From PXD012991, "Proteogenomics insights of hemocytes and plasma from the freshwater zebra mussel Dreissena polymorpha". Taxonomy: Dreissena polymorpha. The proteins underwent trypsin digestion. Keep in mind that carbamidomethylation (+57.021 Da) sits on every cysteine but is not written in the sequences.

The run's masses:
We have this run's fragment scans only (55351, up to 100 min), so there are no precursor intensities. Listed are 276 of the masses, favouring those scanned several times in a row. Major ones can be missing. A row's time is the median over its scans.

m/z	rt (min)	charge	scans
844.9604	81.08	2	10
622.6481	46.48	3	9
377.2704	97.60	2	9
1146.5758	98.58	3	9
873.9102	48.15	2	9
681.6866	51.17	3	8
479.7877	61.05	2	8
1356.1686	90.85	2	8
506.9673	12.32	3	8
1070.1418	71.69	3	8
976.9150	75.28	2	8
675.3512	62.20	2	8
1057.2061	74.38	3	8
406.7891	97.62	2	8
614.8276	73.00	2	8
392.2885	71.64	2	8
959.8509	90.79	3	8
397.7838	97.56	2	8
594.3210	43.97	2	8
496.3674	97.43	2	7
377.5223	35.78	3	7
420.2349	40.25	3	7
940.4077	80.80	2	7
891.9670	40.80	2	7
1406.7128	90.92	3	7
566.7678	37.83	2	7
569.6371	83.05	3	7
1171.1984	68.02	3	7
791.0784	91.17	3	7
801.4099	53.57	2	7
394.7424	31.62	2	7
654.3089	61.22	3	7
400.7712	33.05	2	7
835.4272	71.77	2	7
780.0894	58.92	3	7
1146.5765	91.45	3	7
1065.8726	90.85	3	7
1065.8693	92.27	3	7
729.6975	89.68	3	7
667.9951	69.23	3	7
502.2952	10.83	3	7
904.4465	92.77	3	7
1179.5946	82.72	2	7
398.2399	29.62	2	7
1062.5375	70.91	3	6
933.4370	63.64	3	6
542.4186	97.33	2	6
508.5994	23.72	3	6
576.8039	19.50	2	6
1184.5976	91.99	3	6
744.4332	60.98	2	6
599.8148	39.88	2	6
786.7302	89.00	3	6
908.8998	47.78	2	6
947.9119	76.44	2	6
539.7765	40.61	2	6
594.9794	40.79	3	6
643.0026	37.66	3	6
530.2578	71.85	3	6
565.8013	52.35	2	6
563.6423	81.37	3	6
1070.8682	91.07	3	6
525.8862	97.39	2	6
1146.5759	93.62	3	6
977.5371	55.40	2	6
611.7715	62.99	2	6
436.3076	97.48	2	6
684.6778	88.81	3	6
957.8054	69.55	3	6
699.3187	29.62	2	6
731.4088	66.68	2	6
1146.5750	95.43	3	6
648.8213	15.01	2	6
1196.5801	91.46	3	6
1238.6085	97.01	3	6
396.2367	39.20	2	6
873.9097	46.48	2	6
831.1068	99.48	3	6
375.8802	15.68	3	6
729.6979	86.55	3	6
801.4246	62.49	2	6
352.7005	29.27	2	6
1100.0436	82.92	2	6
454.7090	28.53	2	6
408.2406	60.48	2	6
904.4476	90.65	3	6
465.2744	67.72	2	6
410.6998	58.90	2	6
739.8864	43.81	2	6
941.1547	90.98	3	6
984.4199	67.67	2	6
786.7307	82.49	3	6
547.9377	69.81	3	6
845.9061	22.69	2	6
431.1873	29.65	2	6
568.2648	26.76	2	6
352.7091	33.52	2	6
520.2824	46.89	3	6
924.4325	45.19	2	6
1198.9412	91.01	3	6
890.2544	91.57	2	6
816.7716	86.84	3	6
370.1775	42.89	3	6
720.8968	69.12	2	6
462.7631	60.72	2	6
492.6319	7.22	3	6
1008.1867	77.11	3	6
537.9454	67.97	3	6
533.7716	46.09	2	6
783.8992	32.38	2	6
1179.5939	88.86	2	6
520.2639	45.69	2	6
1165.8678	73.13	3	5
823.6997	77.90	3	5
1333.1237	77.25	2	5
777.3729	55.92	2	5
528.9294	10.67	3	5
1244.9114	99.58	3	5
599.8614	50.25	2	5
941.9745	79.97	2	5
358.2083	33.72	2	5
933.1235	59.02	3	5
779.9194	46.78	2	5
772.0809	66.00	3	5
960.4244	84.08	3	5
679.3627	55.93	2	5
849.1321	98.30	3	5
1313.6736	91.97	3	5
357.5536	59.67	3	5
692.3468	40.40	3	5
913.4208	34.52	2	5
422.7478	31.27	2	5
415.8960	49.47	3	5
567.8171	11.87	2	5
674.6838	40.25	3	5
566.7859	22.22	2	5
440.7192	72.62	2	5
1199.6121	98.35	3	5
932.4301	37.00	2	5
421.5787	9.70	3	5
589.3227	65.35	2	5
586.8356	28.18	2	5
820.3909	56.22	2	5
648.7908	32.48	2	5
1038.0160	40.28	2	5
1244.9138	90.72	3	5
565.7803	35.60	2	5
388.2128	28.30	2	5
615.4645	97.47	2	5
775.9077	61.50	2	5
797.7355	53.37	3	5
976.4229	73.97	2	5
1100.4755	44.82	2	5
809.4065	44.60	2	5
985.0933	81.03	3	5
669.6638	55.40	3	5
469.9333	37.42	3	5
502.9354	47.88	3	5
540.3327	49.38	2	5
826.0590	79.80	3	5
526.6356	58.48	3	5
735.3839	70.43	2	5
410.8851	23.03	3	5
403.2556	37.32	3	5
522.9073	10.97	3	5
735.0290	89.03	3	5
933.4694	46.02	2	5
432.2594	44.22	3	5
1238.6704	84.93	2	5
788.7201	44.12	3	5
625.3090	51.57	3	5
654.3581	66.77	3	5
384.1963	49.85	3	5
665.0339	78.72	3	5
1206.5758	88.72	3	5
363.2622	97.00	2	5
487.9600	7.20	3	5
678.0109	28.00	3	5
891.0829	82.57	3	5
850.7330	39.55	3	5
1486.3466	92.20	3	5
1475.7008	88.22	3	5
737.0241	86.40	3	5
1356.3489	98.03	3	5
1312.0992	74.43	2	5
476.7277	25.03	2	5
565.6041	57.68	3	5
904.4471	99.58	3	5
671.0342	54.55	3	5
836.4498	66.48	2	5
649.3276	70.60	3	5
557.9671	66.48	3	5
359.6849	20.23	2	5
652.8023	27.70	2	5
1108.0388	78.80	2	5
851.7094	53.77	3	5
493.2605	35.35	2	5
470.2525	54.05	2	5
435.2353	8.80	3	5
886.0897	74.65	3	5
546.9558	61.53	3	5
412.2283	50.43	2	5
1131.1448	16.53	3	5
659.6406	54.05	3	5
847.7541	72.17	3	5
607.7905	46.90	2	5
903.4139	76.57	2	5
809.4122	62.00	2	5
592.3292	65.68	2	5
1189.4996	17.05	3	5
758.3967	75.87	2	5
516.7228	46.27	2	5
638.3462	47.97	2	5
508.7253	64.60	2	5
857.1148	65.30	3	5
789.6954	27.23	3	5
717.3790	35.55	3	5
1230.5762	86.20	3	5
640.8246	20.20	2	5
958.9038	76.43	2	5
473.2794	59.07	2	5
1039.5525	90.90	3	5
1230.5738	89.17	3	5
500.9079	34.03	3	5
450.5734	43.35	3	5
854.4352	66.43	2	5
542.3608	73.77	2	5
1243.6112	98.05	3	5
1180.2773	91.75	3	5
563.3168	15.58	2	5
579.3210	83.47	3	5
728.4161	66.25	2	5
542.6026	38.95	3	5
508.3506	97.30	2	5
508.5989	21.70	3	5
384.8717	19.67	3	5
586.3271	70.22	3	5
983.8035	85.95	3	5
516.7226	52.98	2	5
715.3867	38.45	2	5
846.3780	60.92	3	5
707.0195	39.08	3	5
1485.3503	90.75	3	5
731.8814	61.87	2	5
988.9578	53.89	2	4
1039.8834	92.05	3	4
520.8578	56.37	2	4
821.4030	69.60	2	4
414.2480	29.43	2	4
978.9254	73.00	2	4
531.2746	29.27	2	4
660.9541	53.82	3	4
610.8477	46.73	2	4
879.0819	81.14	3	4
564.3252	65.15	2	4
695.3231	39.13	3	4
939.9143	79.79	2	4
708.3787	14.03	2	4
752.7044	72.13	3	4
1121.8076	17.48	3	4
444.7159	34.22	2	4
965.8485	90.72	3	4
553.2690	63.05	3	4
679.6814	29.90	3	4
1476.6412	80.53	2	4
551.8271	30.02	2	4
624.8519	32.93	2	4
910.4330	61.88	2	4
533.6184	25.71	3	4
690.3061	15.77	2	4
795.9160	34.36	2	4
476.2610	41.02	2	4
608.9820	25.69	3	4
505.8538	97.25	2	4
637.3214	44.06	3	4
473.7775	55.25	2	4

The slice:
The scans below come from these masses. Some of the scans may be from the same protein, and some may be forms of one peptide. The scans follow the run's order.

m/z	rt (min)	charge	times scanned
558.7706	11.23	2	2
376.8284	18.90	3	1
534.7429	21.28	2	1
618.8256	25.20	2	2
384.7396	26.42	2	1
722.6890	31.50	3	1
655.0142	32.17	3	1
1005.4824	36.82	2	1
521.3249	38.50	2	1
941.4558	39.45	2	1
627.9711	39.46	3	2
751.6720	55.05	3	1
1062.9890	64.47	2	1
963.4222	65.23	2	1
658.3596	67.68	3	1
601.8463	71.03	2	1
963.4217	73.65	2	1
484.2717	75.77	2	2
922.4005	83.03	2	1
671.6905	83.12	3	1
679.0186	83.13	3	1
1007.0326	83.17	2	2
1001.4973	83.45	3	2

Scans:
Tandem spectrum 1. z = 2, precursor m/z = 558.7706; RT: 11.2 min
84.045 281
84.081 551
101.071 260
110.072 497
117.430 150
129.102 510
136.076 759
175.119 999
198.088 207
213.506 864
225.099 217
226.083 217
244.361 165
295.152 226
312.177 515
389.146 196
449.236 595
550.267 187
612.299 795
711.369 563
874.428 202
Peptide call: QNYVYHHR 99%
Source protein: Dyp-type peroxidase C-terminal domain-containing protein (DPMN_065845, A0A9D4BSD4)
Fragment assignments: Imm-Q-NH3 (84.045), a1 (101.071), Imm-H (110.072), Imm-Y (136.076), y1 (175.119), b2-H2O (225.099), b2-NH3 (226.083), y2-NH3 (295.152), y2 (312.177), b3-NH3 (389.146), y3 (449.236), y4 (612.299), y5 (711.369), y6 (874.428)

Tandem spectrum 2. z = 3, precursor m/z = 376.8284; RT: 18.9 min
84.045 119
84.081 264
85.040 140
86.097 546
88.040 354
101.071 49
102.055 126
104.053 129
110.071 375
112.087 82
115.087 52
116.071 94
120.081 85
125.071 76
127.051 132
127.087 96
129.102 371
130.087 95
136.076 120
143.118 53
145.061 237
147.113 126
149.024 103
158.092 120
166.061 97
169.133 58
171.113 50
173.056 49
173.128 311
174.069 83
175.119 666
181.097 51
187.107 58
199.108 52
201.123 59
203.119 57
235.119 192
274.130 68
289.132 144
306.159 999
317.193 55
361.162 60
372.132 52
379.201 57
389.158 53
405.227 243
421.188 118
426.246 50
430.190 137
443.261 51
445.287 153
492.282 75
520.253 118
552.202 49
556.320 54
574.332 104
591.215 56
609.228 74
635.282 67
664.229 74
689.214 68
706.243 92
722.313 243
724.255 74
Peptide call: DGPHSDDVMR 99%
Source protein: Dyp-type peroxidase C-terminal domain-containing protein (DPMN_065845, A0A9D4BSD4)
Fragment assignments: a1 (88.040), Imm-M (104.053), Imm-H (110.071), Imm-R-NH3 (112.087), a2 (145.061), y1-NH3 (158.092), b2 (173.056), y1 (175.119), y3++ (203.119), int(PH) (235.119), y2-NH3 (289.132), y2 (306.159), b4-H2O (389.158), y3 (405.227), y7-H2O++ (421.188), y7++ (430.190), y4 (520.253), int(PHSDD) (552.202), b6-H2O (591.215), b6 (609.228), y5 (635.282), b7-H2O (706.243), y6 (722.313), b7 (724.255)

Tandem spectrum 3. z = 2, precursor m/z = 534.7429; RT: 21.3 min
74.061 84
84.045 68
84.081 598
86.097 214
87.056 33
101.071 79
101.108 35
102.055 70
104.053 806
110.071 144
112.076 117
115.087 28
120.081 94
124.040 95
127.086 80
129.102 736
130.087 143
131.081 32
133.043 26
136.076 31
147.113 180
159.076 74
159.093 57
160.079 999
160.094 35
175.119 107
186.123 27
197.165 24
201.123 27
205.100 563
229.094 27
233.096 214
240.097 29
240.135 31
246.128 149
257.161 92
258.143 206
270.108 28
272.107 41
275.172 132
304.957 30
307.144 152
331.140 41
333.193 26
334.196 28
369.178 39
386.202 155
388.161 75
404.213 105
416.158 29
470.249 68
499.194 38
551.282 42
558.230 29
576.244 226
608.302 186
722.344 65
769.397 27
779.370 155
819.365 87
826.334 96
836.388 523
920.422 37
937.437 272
Peptide call: MTGGNGFEQK 99%
Source protein: Dyp-type peroxidase C-terminal domain-containing protein (DPMN_065845, A0A9D4BSD4)
Fragment assignments: Imm-T (74.061), Imm-E-H2O (84.045), Imm-K-NH3 (84.081), Imm-N (87.056), Imm-Q (101.071), Imm-K (101.108), Imm-E (102.055), Imm-M (104.053), Imm-F (120.081), y1-H2O (129.102), y1-NH3 (130.087), int(TG-CO) (131.081), y1 (147.113), int(TG) (159.076), a2 (205.100), int(GGN) (229.094), b2 (233.096), y2-H2O (257.161), y2-NH3 (258.143), b3-H2O (272.107), y2 (275.172), y3-H2O (386.202), y3 (404.213), y4 (551.282), y5 (608.302), y6 (722.344), y7 (779.370), y8-NH3 (819.365), y8 (836.388), y9 (937.437)

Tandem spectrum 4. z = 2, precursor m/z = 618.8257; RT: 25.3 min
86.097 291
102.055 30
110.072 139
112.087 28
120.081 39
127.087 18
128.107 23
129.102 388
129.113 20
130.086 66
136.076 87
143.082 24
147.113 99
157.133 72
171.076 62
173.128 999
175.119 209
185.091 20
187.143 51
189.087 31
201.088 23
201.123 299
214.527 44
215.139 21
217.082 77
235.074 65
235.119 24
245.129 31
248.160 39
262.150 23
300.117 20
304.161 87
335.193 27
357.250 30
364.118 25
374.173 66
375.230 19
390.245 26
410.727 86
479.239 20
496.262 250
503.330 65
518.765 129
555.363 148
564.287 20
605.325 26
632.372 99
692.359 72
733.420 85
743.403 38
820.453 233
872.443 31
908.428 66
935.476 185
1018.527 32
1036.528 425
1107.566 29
Peptide call: SITDSTELSRK 99%
Source protein: Dyp-type peroxidase C-terminal domain-containing protein (DPMN_065845, A0A9D4BSD4)
Fragment assignments: Imm-L/I (86.097), Imm-E (102.055), Imm-R-NH3 (112.087), y1-H2O (129.102), Imm-R (129.113), y1-NH3 (130.086), y1 (147.113), int(ST-H2O) (171.076), a2 (173.128), int(IT-CO) (187.143), int(ST) (189.087), b2 (201.123), int(IT) (215.139), int(TD) (217.082), y3 (390.245), y7++ (410.727), y4 (503.330), y9++ (518.765), y5 (632.372), y6 (733.420), y7 (820.453), y8 (935.476), y9 (1036.528)

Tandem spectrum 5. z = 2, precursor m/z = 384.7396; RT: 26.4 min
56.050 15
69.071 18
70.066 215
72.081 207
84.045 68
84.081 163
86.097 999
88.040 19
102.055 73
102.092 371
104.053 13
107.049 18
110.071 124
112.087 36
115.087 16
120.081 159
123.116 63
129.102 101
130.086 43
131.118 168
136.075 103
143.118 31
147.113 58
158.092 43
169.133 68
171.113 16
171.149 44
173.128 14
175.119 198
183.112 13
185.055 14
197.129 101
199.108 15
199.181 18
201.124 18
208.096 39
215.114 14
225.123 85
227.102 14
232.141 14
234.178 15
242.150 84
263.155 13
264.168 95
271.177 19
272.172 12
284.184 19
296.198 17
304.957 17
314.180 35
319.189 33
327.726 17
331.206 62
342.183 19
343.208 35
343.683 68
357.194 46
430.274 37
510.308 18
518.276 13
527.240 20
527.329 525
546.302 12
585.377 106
Peptide call: IQPVVGR 98%
Source protein: Uncharacterized protein (DPMN_101704, A0A9D4LI85)
Fragment assignments: Imm-P (70.066), Imm-V (72.081), Imm-Q-NH3 (84.045), Imm-L/I (86.097), Imm-R-NH3 (112.087), y1-NH3 (158.092), int(PV-CO) (169.133), y1 (175.119), int(PV) (197.129), y2-NH3 (215.114), b2-NH3 (225.123), y2 (232.141), b2 (242.150), y5++ (264.168), int(PVV) (296.198), y3-NH3 (314.180), y3 (331.206), y4 (430.274), y5-NH3 (510.308), y5 (527.329)

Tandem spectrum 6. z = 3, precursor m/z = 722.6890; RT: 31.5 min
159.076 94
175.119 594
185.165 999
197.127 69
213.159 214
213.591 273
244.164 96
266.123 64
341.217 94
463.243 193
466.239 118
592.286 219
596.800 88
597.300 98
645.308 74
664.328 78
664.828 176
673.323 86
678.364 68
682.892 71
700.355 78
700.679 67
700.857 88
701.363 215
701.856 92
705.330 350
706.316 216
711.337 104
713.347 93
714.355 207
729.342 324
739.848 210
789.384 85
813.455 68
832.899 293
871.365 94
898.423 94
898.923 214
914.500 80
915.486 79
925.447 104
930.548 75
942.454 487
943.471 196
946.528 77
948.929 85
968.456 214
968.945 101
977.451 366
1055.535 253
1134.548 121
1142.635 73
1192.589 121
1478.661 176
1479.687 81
Peptide call: VIGTMSVGNDHINVHECKR 99%
Source protein: Glyoxylate reductase/hydroxypyruvate reductase (DPMN_168423, A0A9D4F1R7)
Fragment assignments: int(GT) (159.076), y1 (175.119), a2 (185.165), b2 (213.159), y3 (463.243), y4 (592.286), y9++ (596.800), y9++ isotope (597.300), y10-H2O++ (645.308), y11++ (711.337), y5 (729.342), y12++ (739.848), y13++ (789.384), y14++ (832.899), y15++ (898.423), y7 (942.454), y16++ (948.929), y17-H2O++ (968.456), y17-NH3++ (968.945), y17++ (977.451), y8 (1055.535), y9 (1192.589)

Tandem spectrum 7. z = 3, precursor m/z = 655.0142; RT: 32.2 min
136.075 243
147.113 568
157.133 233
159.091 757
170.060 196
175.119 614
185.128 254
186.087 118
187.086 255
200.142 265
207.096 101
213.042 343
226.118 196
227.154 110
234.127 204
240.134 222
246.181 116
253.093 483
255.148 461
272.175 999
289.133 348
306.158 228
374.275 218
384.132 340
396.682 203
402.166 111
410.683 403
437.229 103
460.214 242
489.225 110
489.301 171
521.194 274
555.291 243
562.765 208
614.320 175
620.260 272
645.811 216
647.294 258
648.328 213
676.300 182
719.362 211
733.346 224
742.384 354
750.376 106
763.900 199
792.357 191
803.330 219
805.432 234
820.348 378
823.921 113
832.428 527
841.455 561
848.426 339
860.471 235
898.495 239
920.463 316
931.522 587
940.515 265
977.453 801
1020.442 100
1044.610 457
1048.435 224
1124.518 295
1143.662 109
Peptide call: WIHDMHVIANEKDKVK 99%
Source protein: Dyp-type peroxidase C-terminal domain-containing protein (DPMN_065845, A0A9D4BSD4)
Fragment assignments: y1 (147.113), Imm-W (159.091), y2 (246.181), a2 (272.175), y3 (374.275), int(HDM) (384.132), b6++ (410.683), b3 (437.229), b7++ (460.214), y4 (489.301), int(HDMH) (521.194), y14+++ (555.291), y13++ (763.900), a6 (792.357), b6 (820.348), y14-NH3++ (823.921), y14++ (832.428), y7 (860.471), y8 (931.522), y9 (1044.610), y10 (1143.662)

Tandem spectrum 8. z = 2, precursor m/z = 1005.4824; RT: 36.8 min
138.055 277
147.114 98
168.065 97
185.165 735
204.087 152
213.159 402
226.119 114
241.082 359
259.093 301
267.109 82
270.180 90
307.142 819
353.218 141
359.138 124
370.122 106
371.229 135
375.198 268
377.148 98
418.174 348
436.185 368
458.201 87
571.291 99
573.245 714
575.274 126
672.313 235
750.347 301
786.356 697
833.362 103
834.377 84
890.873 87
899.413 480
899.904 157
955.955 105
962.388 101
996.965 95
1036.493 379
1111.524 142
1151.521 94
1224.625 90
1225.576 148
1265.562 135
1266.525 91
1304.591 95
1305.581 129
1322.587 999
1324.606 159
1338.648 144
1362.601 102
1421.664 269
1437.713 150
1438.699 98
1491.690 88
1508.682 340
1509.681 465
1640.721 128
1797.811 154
Relative to scan 6, this peptide measures about 156.09 Da lighter. Recurring here: scan 6's b2. Moved by the same mass: that scan's y3 to 307.142 (y2 here), y4 to 436.185 (y3 here), y5 to 573.245 (y4 here), y7 to 786.356 (y6 here), y9 to 1036.493 (y8 here).
Peptide call: VIGTMSVGNDHINVHECK 99%
Source protein: Glyoxylate reductase/hydroxypyruvate reductase (DPMN_168423, A0A9D4F1R7)
Fragment assignments: y1 (147.114), a2 (185.165), b2 (213.159), int(HE) (267.109), b3 (270.180), y2 (307.142), b4-H2O (353.218), b4 (371.229), int(GTMS) (377.148), y3-H2O (418.174), y3 (436.185), b6-H2O (571.291), y4 (573.245), y5 (672.313), y6 (786.356), y16++ (899.413), y17++ (955.955), precursor-NH3++ (996.965), y8 (1036.493), b11 (1111.524), y9 (1151.521), b12 (1224.625), y10 (1265.562), y11-H2O (1304.591), y11-NH3 (1305.581), y11 (1322.587), b13 (1338.648), y12 (1421.664), b14 (1437.713), y13-NH3 (1491.690), y13 (1508.682), y13 isotope (1509.681), y16 (1797.811)

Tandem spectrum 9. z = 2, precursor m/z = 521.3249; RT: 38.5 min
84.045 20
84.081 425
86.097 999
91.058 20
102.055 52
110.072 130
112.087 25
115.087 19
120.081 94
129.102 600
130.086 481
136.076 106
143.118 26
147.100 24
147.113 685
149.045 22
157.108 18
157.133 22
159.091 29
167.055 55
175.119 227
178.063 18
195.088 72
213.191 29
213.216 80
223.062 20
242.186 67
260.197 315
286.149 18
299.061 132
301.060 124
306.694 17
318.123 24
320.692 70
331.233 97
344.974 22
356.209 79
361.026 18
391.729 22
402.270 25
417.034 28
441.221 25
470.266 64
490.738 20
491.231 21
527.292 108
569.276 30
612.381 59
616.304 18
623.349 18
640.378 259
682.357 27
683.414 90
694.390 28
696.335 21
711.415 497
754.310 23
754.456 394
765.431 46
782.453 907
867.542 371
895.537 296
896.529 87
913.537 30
Peptide call: RLAEGLAALK 99%
Source protein: Glyoxylate reductase/hydroxypyruvate reductase (DPMN_168423, A0A9D4F1R7)
Fragment assignments: Imm-E-H2O (84.045), Imm-K-NH3 (84.081), Imm-L/I (86.097), Imm-E (102.055), Imm-R-NH3 (112.087), y1-H2O (129.102), y1-NH3 (130.086), y1 (147.113), y2-H2O (242.186), y2 (260.197), b6++ (320.692), y3 (331.233), b7++ (356.209), b8++ (391.729), y4 (402.270), b5 (527.292), a6 (612.381), b6-NH3 (623.349), b6 (640.378), y7-H2O (683.414), b7-NH3 (694.390), b7 (711.415), a8 (754.456), b8-NH3 (765.431), b8 (782.453), a9 (867.542), b9 (895.537)

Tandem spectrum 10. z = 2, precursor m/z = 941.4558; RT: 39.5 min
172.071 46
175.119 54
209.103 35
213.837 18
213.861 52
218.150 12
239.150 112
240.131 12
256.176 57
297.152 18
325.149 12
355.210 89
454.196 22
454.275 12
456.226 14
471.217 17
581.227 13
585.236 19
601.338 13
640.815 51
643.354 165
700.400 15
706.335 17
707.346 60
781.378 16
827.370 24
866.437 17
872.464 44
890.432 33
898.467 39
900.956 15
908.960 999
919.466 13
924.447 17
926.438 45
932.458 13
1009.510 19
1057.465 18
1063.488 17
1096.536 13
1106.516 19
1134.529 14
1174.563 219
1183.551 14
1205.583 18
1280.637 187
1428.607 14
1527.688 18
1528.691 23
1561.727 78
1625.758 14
Peptide call: GNLGEMPSSHGDVFVHAK 90%
Source protein: Dyp-type peroxidase C-terminal domain-containing protein (DPMN_065845, A0A9D4BSD4)
Fragment assignments: b2 (172.071), y2 (218.150), b4-NH3 (325.149), y3 (355.210), b5-NH3 (454.196), y4 (454.275), b5 (471.217), int(PSSHGD) (581.227), b6-NH3 (585.236), y5 (601.338), y12++ (640.815), y6 (700.400), y13++ (706.335), y8 (872.464), precursor-H2O++ (932.458), y9 (1009.510), y10 (1096.536), y12 (1280.637), b14 (1428.607), b15 (1527.688), b15 isotope (1528.691)

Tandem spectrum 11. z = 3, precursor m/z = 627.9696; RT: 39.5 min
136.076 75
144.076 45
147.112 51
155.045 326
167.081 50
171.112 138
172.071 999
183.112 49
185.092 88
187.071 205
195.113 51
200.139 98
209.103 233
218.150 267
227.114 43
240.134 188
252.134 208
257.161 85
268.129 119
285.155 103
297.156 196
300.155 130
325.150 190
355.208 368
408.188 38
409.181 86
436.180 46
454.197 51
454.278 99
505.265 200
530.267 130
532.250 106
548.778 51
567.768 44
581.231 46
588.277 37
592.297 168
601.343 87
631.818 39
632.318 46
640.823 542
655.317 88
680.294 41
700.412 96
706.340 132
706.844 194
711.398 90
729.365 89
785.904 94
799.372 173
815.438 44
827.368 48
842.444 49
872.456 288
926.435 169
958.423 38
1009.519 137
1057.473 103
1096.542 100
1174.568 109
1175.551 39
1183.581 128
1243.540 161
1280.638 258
The same neutral mass as scan 10, at another charge and at about the same time. The peaks in common include scan 10's y5, y6, y8, y9, y10, y12, y12++ and y13++.
Peptide call: GNLGEMPSSHGDVFVHAK 99%
Source protein: Dyp-type peroxidase C-terminal domain-containing protein (DPMN_065845, A0A9D4BSD4)
Fragment assignments: a2 (144.076), y1 (147.112), b2-NH3 (155.045), int(PS-H2O) (167.081), int(LG) (171.112), b2 (172.071), int(PS) (185.092), int(GE) (187.071), y2-H2O (200.139), int(HA) (209.103), y2 (218.150), a3 (257.161), b3-NH3 (268.129), b3 (285.155), int(LGE) (300.155), b4-NH3 (325.150), y3 (355.208), int(PSSH) (409.181), y4 (454.278), y9++ (505.265), y10++ (548.778), int(PSSHGD) (581.231), y11++ (592.297), y5 (601.343), y12-H2O++ (631.818), y12-H2O++ isotope (632.318), y12++ (640.823), y6 (700.412), y13++ (706.340), y13++ isotope (706.844), y15++ (799.372), y7 (815.438), y8 (872.456), y9 (1009.519), y10 (1096.542), y11 (1183.581), y12 (1280.638)

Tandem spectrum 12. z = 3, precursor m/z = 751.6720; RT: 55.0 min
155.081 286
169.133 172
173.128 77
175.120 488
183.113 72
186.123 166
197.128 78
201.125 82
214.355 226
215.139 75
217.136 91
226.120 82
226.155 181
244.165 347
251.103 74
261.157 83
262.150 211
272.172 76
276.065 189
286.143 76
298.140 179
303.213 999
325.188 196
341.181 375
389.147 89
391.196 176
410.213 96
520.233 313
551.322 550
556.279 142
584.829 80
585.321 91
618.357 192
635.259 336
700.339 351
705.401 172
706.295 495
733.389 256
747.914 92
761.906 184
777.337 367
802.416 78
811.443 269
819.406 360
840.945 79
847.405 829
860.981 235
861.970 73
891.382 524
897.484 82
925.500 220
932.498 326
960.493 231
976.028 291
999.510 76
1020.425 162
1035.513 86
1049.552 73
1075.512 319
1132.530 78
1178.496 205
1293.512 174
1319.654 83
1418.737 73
Peptide call: unknown

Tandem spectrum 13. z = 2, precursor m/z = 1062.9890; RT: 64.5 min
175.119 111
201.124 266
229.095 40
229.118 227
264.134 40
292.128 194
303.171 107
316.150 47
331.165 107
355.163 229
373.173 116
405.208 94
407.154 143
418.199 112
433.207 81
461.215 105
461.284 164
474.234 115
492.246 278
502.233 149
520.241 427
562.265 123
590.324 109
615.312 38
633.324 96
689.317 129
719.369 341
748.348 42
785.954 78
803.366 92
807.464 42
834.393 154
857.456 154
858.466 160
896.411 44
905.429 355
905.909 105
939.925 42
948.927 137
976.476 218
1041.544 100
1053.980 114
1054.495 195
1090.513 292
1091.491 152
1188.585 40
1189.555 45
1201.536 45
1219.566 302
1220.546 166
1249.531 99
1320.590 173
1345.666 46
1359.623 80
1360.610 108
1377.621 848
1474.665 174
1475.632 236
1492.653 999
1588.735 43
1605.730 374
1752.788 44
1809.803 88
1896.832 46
Peptide call: unassigned

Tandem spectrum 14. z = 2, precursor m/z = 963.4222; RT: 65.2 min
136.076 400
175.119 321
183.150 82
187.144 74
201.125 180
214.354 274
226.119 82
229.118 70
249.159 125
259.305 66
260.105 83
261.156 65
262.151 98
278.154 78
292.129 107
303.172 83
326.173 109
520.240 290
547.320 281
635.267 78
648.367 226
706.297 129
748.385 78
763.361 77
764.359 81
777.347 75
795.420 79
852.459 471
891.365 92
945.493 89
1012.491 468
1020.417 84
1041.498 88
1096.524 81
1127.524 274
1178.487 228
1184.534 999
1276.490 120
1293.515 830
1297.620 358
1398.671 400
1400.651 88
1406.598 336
Peptide call: DLSGFIDGTENAAD(me)EDSR 60% / DLSGFIDGTENAADED(me)SR 15% / DLSGFIDGTENAADE(me)DSR 10%
The fragments leave the site open.
Source protein: Dyp-type peroxidase C-terminal domain-containing protein (DPMN_065845, A0A9D4BSD4)
Fragment assignments for the first candidate: y1 (175.119), a2 (201.125), b2 (229.118), y2 (262.151), int(SGF) (292.129), b5 (520.240), y5 (635.267), y6 (706.297), y9 (1020.417), y11 (1178.487), y12-NH3 (1276.490), y12 (1293.515), y13 (1406.598)

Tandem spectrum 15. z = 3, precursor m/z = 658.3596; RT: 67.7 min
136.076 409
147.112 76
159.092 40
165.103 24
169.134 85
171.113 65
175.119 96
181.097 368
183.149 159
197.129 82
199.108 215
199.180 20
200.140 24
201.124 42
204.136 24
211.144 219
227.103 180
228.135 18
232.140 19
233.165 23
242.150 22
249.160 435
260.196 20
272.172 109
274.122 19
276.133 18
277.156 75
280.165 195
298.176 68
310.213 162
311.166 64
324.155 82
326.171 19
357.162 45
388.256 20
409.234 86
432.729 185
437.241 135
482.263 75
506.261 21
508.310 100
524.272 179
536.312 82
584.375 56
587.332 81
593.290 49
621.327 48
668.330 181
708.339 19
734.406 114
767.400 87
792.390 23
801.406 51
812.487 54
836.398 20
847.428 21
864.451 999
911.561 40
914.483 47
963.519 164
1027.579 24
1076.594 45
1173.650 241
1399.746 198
Peptide call: YIPTVPEPIVPVCVHPR 99%
Source protein: Uncharacterized protein (DPMN_073239, A0A9D4BYT3)
Fragment assignments: Imm-Y (136.076), int(VP-CO) (169.134), int(PT-CO) (171.113), y1 (175.119), int(PT-H2O) (181.097), int(IP-CO) (183.149), int(VP) (197.129), int(PT) (199.108), int(TV) (201.124), int(IP) (211.144), int(PE) (227.103), a2 (249.160), y2 (272.172), b2 (277.156), int(PTV-H2O) (280.165), int(PTV) (298.176), int(PIV) (310.213), int(PEP) (324.155), int(VPE) (326.171), int(PVC) (357.162), y3 (409.234), y7++ (432.729), int(PEPI) (437.241), y8++ (482.263), int(PTVPE) (524.272), y10++ (587.332), int(PVCVH) (593.290), int(PTVPEP) (621.327), y5 (668.330), y6 (767.400), y7-NH3 (847.428), y7 (864.451), y8 (963.519), y9 (1076.594), y10 (1173.650), y12 (1399.746)
Likely also present: RVEESSILLLQASDM(ox)LR, charge 3, m/z 659.35; its peaks: y6 (708.339), b7 (801.406), y7 (836.398), b9 (1027.579)

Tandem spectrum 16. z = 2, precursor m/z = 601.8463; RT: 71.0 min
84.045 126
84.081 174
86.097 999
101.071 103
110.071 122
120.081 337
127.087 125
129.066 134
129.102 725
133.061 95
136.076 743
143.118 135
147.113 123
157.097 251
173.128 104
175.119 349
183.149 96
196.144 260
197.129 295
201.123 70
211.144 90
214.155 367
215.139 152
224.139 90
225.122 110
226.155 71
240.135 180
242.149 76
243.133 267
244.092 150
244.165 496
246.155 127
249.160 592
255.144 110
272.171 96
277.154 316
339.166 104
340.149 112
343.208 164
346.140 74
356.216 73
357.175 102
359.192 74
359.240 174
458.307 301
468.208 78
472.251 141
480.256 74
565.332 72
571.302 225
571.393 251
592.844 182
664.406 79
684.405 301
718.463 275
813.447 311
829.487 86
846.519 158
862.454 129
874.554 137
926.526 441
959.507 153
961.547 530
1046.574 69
Peptide call: QIDQFLVIAR 99%
Source protein: Uncharacterized protein (DPMN_101704, A0A9D4LI85)
Fragment assignments: Imm-Q-NH3 (84.045), Imm-L/I (86.097), a1 (101.071), Imm-F (120.081), y1 (175.119), a2 (214.155), b2-H2O (224.139), b2-NH3 (225.122), b2 (242.149), y2 (246.155), b3-H2O (339.166), b3-NH3 (340.149), b3 (357.175), y3 (359.240), y4 (458.307), b4-NH3 (468.208), y5 (571.393), precursor-H2O++ (592.844), y6 (718.463), y7-NH3 (829.487), y7 (846.519), y8 (961.547)

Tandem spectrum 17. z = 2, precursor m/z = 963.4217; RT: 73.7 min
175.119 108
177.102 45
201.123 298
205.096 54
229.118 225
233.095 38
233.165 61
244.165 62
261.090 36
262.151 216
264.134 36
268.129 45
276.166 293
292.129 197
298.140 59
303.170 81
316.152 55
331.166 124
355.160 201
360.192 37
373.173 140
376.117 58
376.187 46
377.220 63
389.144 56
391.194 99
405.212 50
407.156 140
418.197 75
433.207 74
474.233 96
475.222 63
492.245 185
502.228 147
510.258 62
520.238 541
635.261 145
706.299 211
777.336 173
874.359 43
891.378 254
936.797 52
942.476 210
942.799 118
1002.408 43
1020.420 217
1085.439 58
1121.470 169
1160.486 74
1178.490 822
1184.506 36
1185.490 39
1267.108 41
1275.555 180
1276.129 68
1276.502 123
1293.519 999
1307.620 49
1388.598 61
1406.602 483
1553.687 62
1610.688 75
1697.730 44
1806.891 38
Peptide call: no reliable match

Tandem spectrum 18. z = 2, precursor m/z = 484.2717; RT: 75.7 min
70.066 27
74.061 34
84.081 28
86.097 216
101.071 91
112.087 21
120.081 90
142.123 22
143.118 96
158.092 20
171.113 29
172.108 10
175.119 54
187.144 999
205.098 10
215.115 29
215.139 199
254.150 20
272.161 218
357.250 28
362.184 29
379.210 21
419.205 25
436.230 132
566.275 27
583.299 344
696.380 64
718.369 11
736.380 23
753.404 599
Peptide call: TLGIFGFGR 99%
Source protein: Glyoxylate reductase/hydroxypyruvate reductase (DPMN_168423, A0A9D4F1R7)
Fragment assignments: a1 (74.061), Imm-L/I (86.097), Imm-R-NH3 (112.087), Imm-F (120.081), int(LG-CO) (143.118), y1-NH3 (158.092), int(LG) (171.113), y1 (175.119), a2 (187.144), int(FG) (205.098), y2-NH3 (215.115), b2 (215.139), b3-H2O (254.150), b3 (272.161), y3-NH3 (362.184), y3 (379.210), y4-NH3 (419.205), y4 (436.230), y5-NH3 (566.275), y5 (583.299), y6 (696.380), y7-NH3 (736.380), y7 (753.404)

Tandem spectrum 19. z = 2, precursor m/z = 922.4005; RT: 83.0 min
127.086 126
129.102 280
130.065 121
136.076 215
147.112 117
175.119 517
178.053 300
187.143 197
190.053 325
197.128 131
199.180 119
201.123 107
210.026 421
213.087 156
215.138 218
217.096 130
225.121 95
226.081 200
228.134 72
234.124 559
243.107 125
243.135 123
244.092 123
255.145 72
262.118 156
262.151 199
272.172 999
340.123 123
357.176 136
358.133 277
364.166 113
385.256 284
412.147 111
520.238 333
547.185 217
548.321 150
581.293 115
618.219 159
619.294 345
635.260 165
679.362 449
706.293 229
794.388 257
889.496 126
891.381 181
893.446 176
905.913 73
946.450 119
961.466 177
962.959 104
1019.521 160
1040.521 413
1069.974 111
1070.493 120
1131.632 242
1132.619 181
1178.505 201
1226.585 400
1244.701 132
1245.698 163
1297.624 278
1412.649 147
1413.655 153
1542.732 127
Peptide call: (ac)-M(ox)QNDAGEFVDMYIPR 99%
Source protein: 40S ribosomal protein S21 (DPMN_083403, A0A9D3YCS1)
Fragment assignments: Imm-Y (136.076), y1 (175.119), b1 (190.053), int(DAG) (244.092), y2-NH3 (255.145), y2 (272.172), int(QND) (358.133), y3 (385.256), b4 (547.185), y4 (548.321), b5 (618.219), y5 (679.362), y6 (794.388), y7 (893.446), y8 (1040.521), y10 (1226.585), y11 (1297.624), y12 (1412.649), y12 isotope (1413.655)

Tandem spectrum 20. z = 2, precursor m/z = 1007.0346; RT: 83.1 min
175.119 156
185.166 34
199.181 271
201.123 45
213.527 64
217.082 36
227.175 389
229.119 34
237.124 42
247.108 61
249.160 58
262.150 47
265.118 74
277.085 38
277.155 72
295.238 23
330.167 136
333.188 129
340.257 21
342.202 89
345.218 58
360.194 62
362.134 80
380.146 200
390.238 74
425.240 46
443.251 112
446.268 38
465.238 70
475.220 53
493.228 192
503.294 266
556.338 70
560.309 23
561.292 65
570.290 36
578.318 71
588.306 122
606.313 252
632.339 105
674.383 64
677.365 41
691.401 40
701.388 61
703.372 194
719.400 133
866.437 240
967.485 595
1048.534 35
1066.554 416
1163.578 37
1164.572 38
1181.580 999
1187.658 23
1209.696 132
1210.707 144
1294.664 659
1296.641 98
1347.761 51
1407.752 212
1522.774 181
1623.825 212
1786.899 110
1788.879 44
Peptide call: ILYTDLIDVTYAEGIASR 99%
Source protein: Glyoxylate reductase/hydroxypyruvate reductase (DPMN_168423, A0A9D4F1R7)
Fragment assignments: y1 (175.119), a2 (199.181), int(VT) (201.123), int(TD) (217.082), b2 (227.175), int(DL) (229.119), int(YT-CO) (237.124), int(YT-H2O) (247.108), int(LY-CO) (249.160), y2 (262.150), int(YT) (265.118), int(LY) (277.155), int(TDL) (330.167), y3 (333.188), int(DLI) (342.202), int(YTD-H2O) (362.134), int(YTD) (380.146), b3 (390.238), int(TDLI) (443.251), y4 (446.268), int(LYTD) (493.228), y5 (503.294), a5 (578.318), b5-H2O (588.306), b5 (606.313), y6 (632.339), a6 (691.401), b6-H2O (701.388), y7 (703.372), b6 (719.400), y8 (866.437), y9 (967.485), y10-H2O (1048.534), y10 (1066.554), y11-H2O (1163.578), y11-H2O isotope (1164.572), y11 (1181.580), y12 (1294.664), y13 (1407.752), y14 (1522.774), y15 (1623.825), y16 (1786.899)

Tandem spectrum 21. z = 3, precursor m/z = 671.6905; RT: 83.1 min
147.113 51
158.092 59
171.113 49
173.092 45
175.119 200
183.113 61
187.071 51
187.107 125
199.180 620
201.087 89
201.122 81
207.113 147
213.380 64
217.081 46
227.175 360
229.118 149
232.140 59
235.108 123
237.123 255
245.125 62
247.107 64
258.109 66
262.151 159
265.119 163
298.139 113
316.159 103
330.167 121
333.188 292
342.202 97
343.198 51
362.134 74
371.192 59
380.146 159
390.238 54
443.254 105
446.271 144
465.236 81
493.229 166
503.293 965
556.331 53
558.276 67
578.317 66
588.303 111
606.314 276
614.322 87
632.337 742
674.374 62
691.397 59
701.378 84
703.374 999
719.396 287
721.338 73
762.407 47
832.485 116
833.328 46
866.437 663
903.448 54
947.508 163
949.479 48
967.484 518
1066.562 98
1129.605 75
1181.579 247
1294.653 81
Same neutral mass as scan 20, at another charge and at about the same time. Shared peaks include scan 20's y4, y5, y6, y7, y8, y9, y11 and y12.
Peptide call: ILYTDLIDVTYAEGIASR 99%
Source protein: Glyoxylate reductase/hydroxypyruvate reductase (DPMN_168423, A0A9D4F1R7)
Fragment assignments: y1-NH3 (158.092), int(GI) (171.113), int(AE-CO) (173.092), y1 (175.119), int(VT-H2O) (183.113), int(EG) (187.071), a2 (199.180), int(AE) (201.087), int(VT) (201.122), int(YA-CO) (207.113), int(TD) (217.081), b2 (227.175), int(DL) (229.118), int(YA) (235.108), int(YT-CO) (237.123), y2-NH3 (245.125), int(YT-H2O) (247.107), int(AEG) (258.109), y2 (262.151), int(YT) (265.119), y3-NH3 (316.159), int(TDL) (330.167), y3 (333.188), int(DLI) (342.202), int(YTD-H2O) (362.134), int(AEGI) (371.192), int(YTD) (380.146), b3 (390.238), y4 (446.271), int(LYTD) (493.229), y5 (503.293), a5 (578.317), b5-H2O (588.303), b5 (606.314), y6-H2O (614.322), y6 (632.337), a6 (691.397), y7 (703.374), b6 (719.396), b7 (832.485), y8 (866.437), b8 (947.508), y9-H2O (949.479), y9 (967.484), b10-H2O (1129.605), y11 (1181.579), y12 (1294.653)

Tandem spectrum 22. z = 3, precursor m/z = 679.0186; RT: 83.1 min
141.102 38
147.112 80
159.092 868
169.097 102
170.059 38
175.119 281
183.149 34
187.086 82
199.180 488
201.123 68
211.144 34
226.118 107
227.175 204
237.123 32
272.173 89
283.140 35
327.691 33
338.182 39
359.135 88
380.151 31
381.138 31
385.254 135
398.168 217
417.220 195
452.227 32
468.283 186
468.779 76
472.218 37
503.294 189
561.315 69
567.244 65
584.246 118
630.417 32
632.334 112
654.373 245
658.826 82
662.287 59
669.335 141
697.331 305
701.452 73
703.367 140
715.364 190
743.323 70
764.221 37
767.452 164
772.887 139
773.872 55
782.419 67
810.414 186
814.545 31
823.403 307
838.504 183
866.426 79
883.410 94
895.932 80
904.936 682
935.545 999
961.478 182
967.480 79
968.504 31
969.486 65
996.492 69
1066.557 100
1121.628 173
Compared with scan 20, this peptide measures about 21.98 Da heavier. Recurring here: scan 20's b2, y1, y5, y6, y7, y8, y9 and y10.
Peptide call: ILYTDLIDVTYAEGIASR plus a sodium ion in place of a proton (+21.982 Da), site not determined 90%
Source protein: Glyoxylate reductase/hydroxypyruvate reductase (DPMN_168423, A0A9D4F1R7)
Fragment assignments: y1 (175.119), a2 (199.180), b2 (227.175), y5 (503.294), y6 (632.334), y12++ (658.826), y7 (703.367), y13++ (715.364), y14++ (772.887), y15++ (823.403), y8 (866.426), y16-H2O++ (895.932), y16++ (904.936), y17++ (961.478), y9 (967.480), b8 (969.486), y10 (1066.557)

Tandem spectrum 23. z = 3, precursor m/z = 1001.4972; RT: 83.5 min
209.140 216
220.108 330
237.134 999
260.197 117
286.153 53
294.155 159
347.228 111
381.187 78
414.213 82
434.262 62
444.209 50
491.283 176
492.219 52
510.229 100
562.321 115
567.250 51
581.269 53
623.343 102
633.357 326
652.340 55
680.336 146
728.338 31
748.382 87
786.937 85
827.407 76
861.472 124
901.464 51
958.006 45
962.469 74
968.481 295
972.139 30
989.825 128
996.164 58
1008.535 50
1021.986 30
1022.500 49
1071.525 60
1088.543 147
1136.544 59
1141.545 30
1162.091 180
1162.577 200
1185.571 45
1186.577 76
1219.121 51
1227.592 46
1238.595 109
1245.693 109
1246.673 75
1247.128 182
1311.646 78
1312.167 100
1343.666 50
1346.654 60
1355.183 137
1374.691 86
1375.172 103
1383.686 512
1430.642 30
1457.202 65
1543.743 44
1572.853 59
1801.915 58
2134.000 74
Peptide call: VHGSEGLFCTINDVIDREVLDAAGSSLK 99%
Source protein: Glyoxylate reductase/hydroxypyruvate reductase (DPMN_168423, A0A9D4F1R7)
Fragment assignments: a2 (209.140), b2 (237.134), y2 (260.197), int(RE) (286.153), b3 (294.155), y3 (347.228), b4 (381.187), b8++ (414.213), y4 (434.262), int(TIND) (444.209), y5 (491.283), b5-H2O (492.219), b5 (510.229), y6 (562.321), b6 (567.250), y12++ (623.343), y7 (633.357), a7 (652.340), b7 (680.336), y8 (748.382), y15++ (786.937), b8 (827.407), y9 (861.472), y17++ (901.464), y18++ (958.006), y27+++ (968.481), y19++ (1008.535), b18++ (1021.986), b19++ (1071.525), y20++ (1088.543), y21++ (1162.091), b21++ (1185.571), y12 (1245.693), y23++ (1247.128), y24++ (1311.646), y13-NH3 (1343.666), y25-NH3++ (1346.654), y25++ (1355.183), y26-H2O++ (1374.691), y26-NH3++ (1375.172), y26++ (1383.686), b13 (1430.642), y15 (1572.853), y17 (1801.915)

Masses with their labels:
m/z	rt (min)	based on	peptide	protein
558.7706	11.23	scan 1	QNYVYHHR	Dyp-type peroxidase C-terminal domain-containing protein (A0A9D4BSD4)
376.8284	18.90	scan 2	DGPHSDDVMR	Dyp-type peroxidase C-terminal domain-containing protein (A0A9D4BSD4)
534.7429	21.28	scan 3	MTGGNGFEQK	Dyp-type peroxidase C-terminal domain-containing protein (A0A9D4BSD4)
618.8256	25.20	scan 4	SITDSTELSRK	Dyp-type peroxidase C-terminal domain-containing protein (A0A9D4BSD4)
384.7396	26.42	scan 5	IQPVVGR	Uncharacterized protein (A0A9D4LI85)
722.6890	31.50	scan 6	VIGTMSVGNDHINVHECKR	Glyoxylate reductase/hydroxypyruvate reductase (A0A9D4F1R7)
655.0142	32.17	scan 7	WIHDMHVIANEKDKVK	Dyp-type peroxidase C-terminal domain-containing protein (A0A9D4BSD4)
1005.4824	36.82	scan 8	VIGTMSVGNDHINVHECK	Glyoxylate reductase/hydroxypyruvate reductase (A0A9D4F1R7)
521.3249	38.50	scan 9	RLAEGLAALK	Glyoxylate reductase/hydroxypyruvate reductase (A0A9D4F1R7)
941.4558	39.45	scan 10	GNLGEMPSSHGDVFVHAK	Dyp-type peroxidase C-terminal domain-containing protein (A0A9D4BSD4)
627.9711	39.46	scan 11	GNLGEMPSSHGDVFVHAK	Dyp-type peroxidase C-terminal domain-containing protein (A0A9D4BSD4)
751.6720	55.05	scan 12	unlabelled	-
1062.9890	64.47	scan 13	unlabelled	-
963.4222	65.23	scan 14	DLSGFIDGTENAAD(me)EDSR (site uncertain)	Dyp-type peroxidase C-terminal domain-containing protein (A0A9D4BSD4)
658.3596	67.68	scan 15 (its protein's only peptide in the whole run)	YIPTVPEPIVPVCVHPR	Uncharacterized protein (A0A9D4BYT3) (rests on one peptide)
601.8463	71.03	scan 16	QIDQFLVIAR	Uncharacterized protein (A0A9D4LI85)
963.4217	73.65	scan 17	unlabelled	-
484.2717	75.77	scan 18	TLGIFGFGR	Glyoxylate reductase/hydroxypyruvate reductase (A0A9D4F1R7)
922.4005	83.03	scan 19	(ac)-M(ox)QNDAGEFVDMYIPR	40S ribosomal protein S21 (A0A9D3YCS1)
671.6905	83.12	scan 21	ILYTDLIDVTYAEGIASR	Glyoxylate reductase/hydroxypyruvate reductase (A0A9D4F1R7)
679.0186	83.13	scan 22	ILYTDLIDVTYAEGIASR plus a sodium ion in place of a proton (+21.982 Da), site not determined	Glyoxylate reductase/hydroxypyruvate reductase (A0A9D4F1R7)
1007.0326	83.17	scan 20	ILYTDLIDVTYAEGIASR	Glyoxylate reductase/hydroxypyruvate reductase (A0A9D4F1R7)
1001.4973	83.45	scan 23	VHGSEGLFCTINDVIDREVLDAAGSSLK	Glyoxylate reductase/hydroxypyruvate reductase (A0A9D4F1R7)

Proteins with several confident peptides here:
- Scans 1, 2, 3, 4, 7, 10, 11 and 14: 7 peptides of Dyp-type peroxidase C-terminal domain-containing protein (DPMN_065845, A0A9D4BSD4). These scans cover residues 156-163, 165-182, 221-238, 257-272, 279-289, 298-307 and 353-362 of its 384 residues.
- Scans 5 and 16: 2 peptides of Uncharacterized protein (DPMN_101704, A0A9D4LI85). These scans cover residues 194-203 and 542-548 of its 736 residues.
- Scans 6, 8, 9, 18, 20, 21, 22 and 23: 6 peptides of Glyoxylate reductase/hydroxypyruvate reductase (DPMN_168423, A0A9D4F1R7). These scans cover residues 44-90, 120-129, 150-158 and 175-192 of its 311 residues.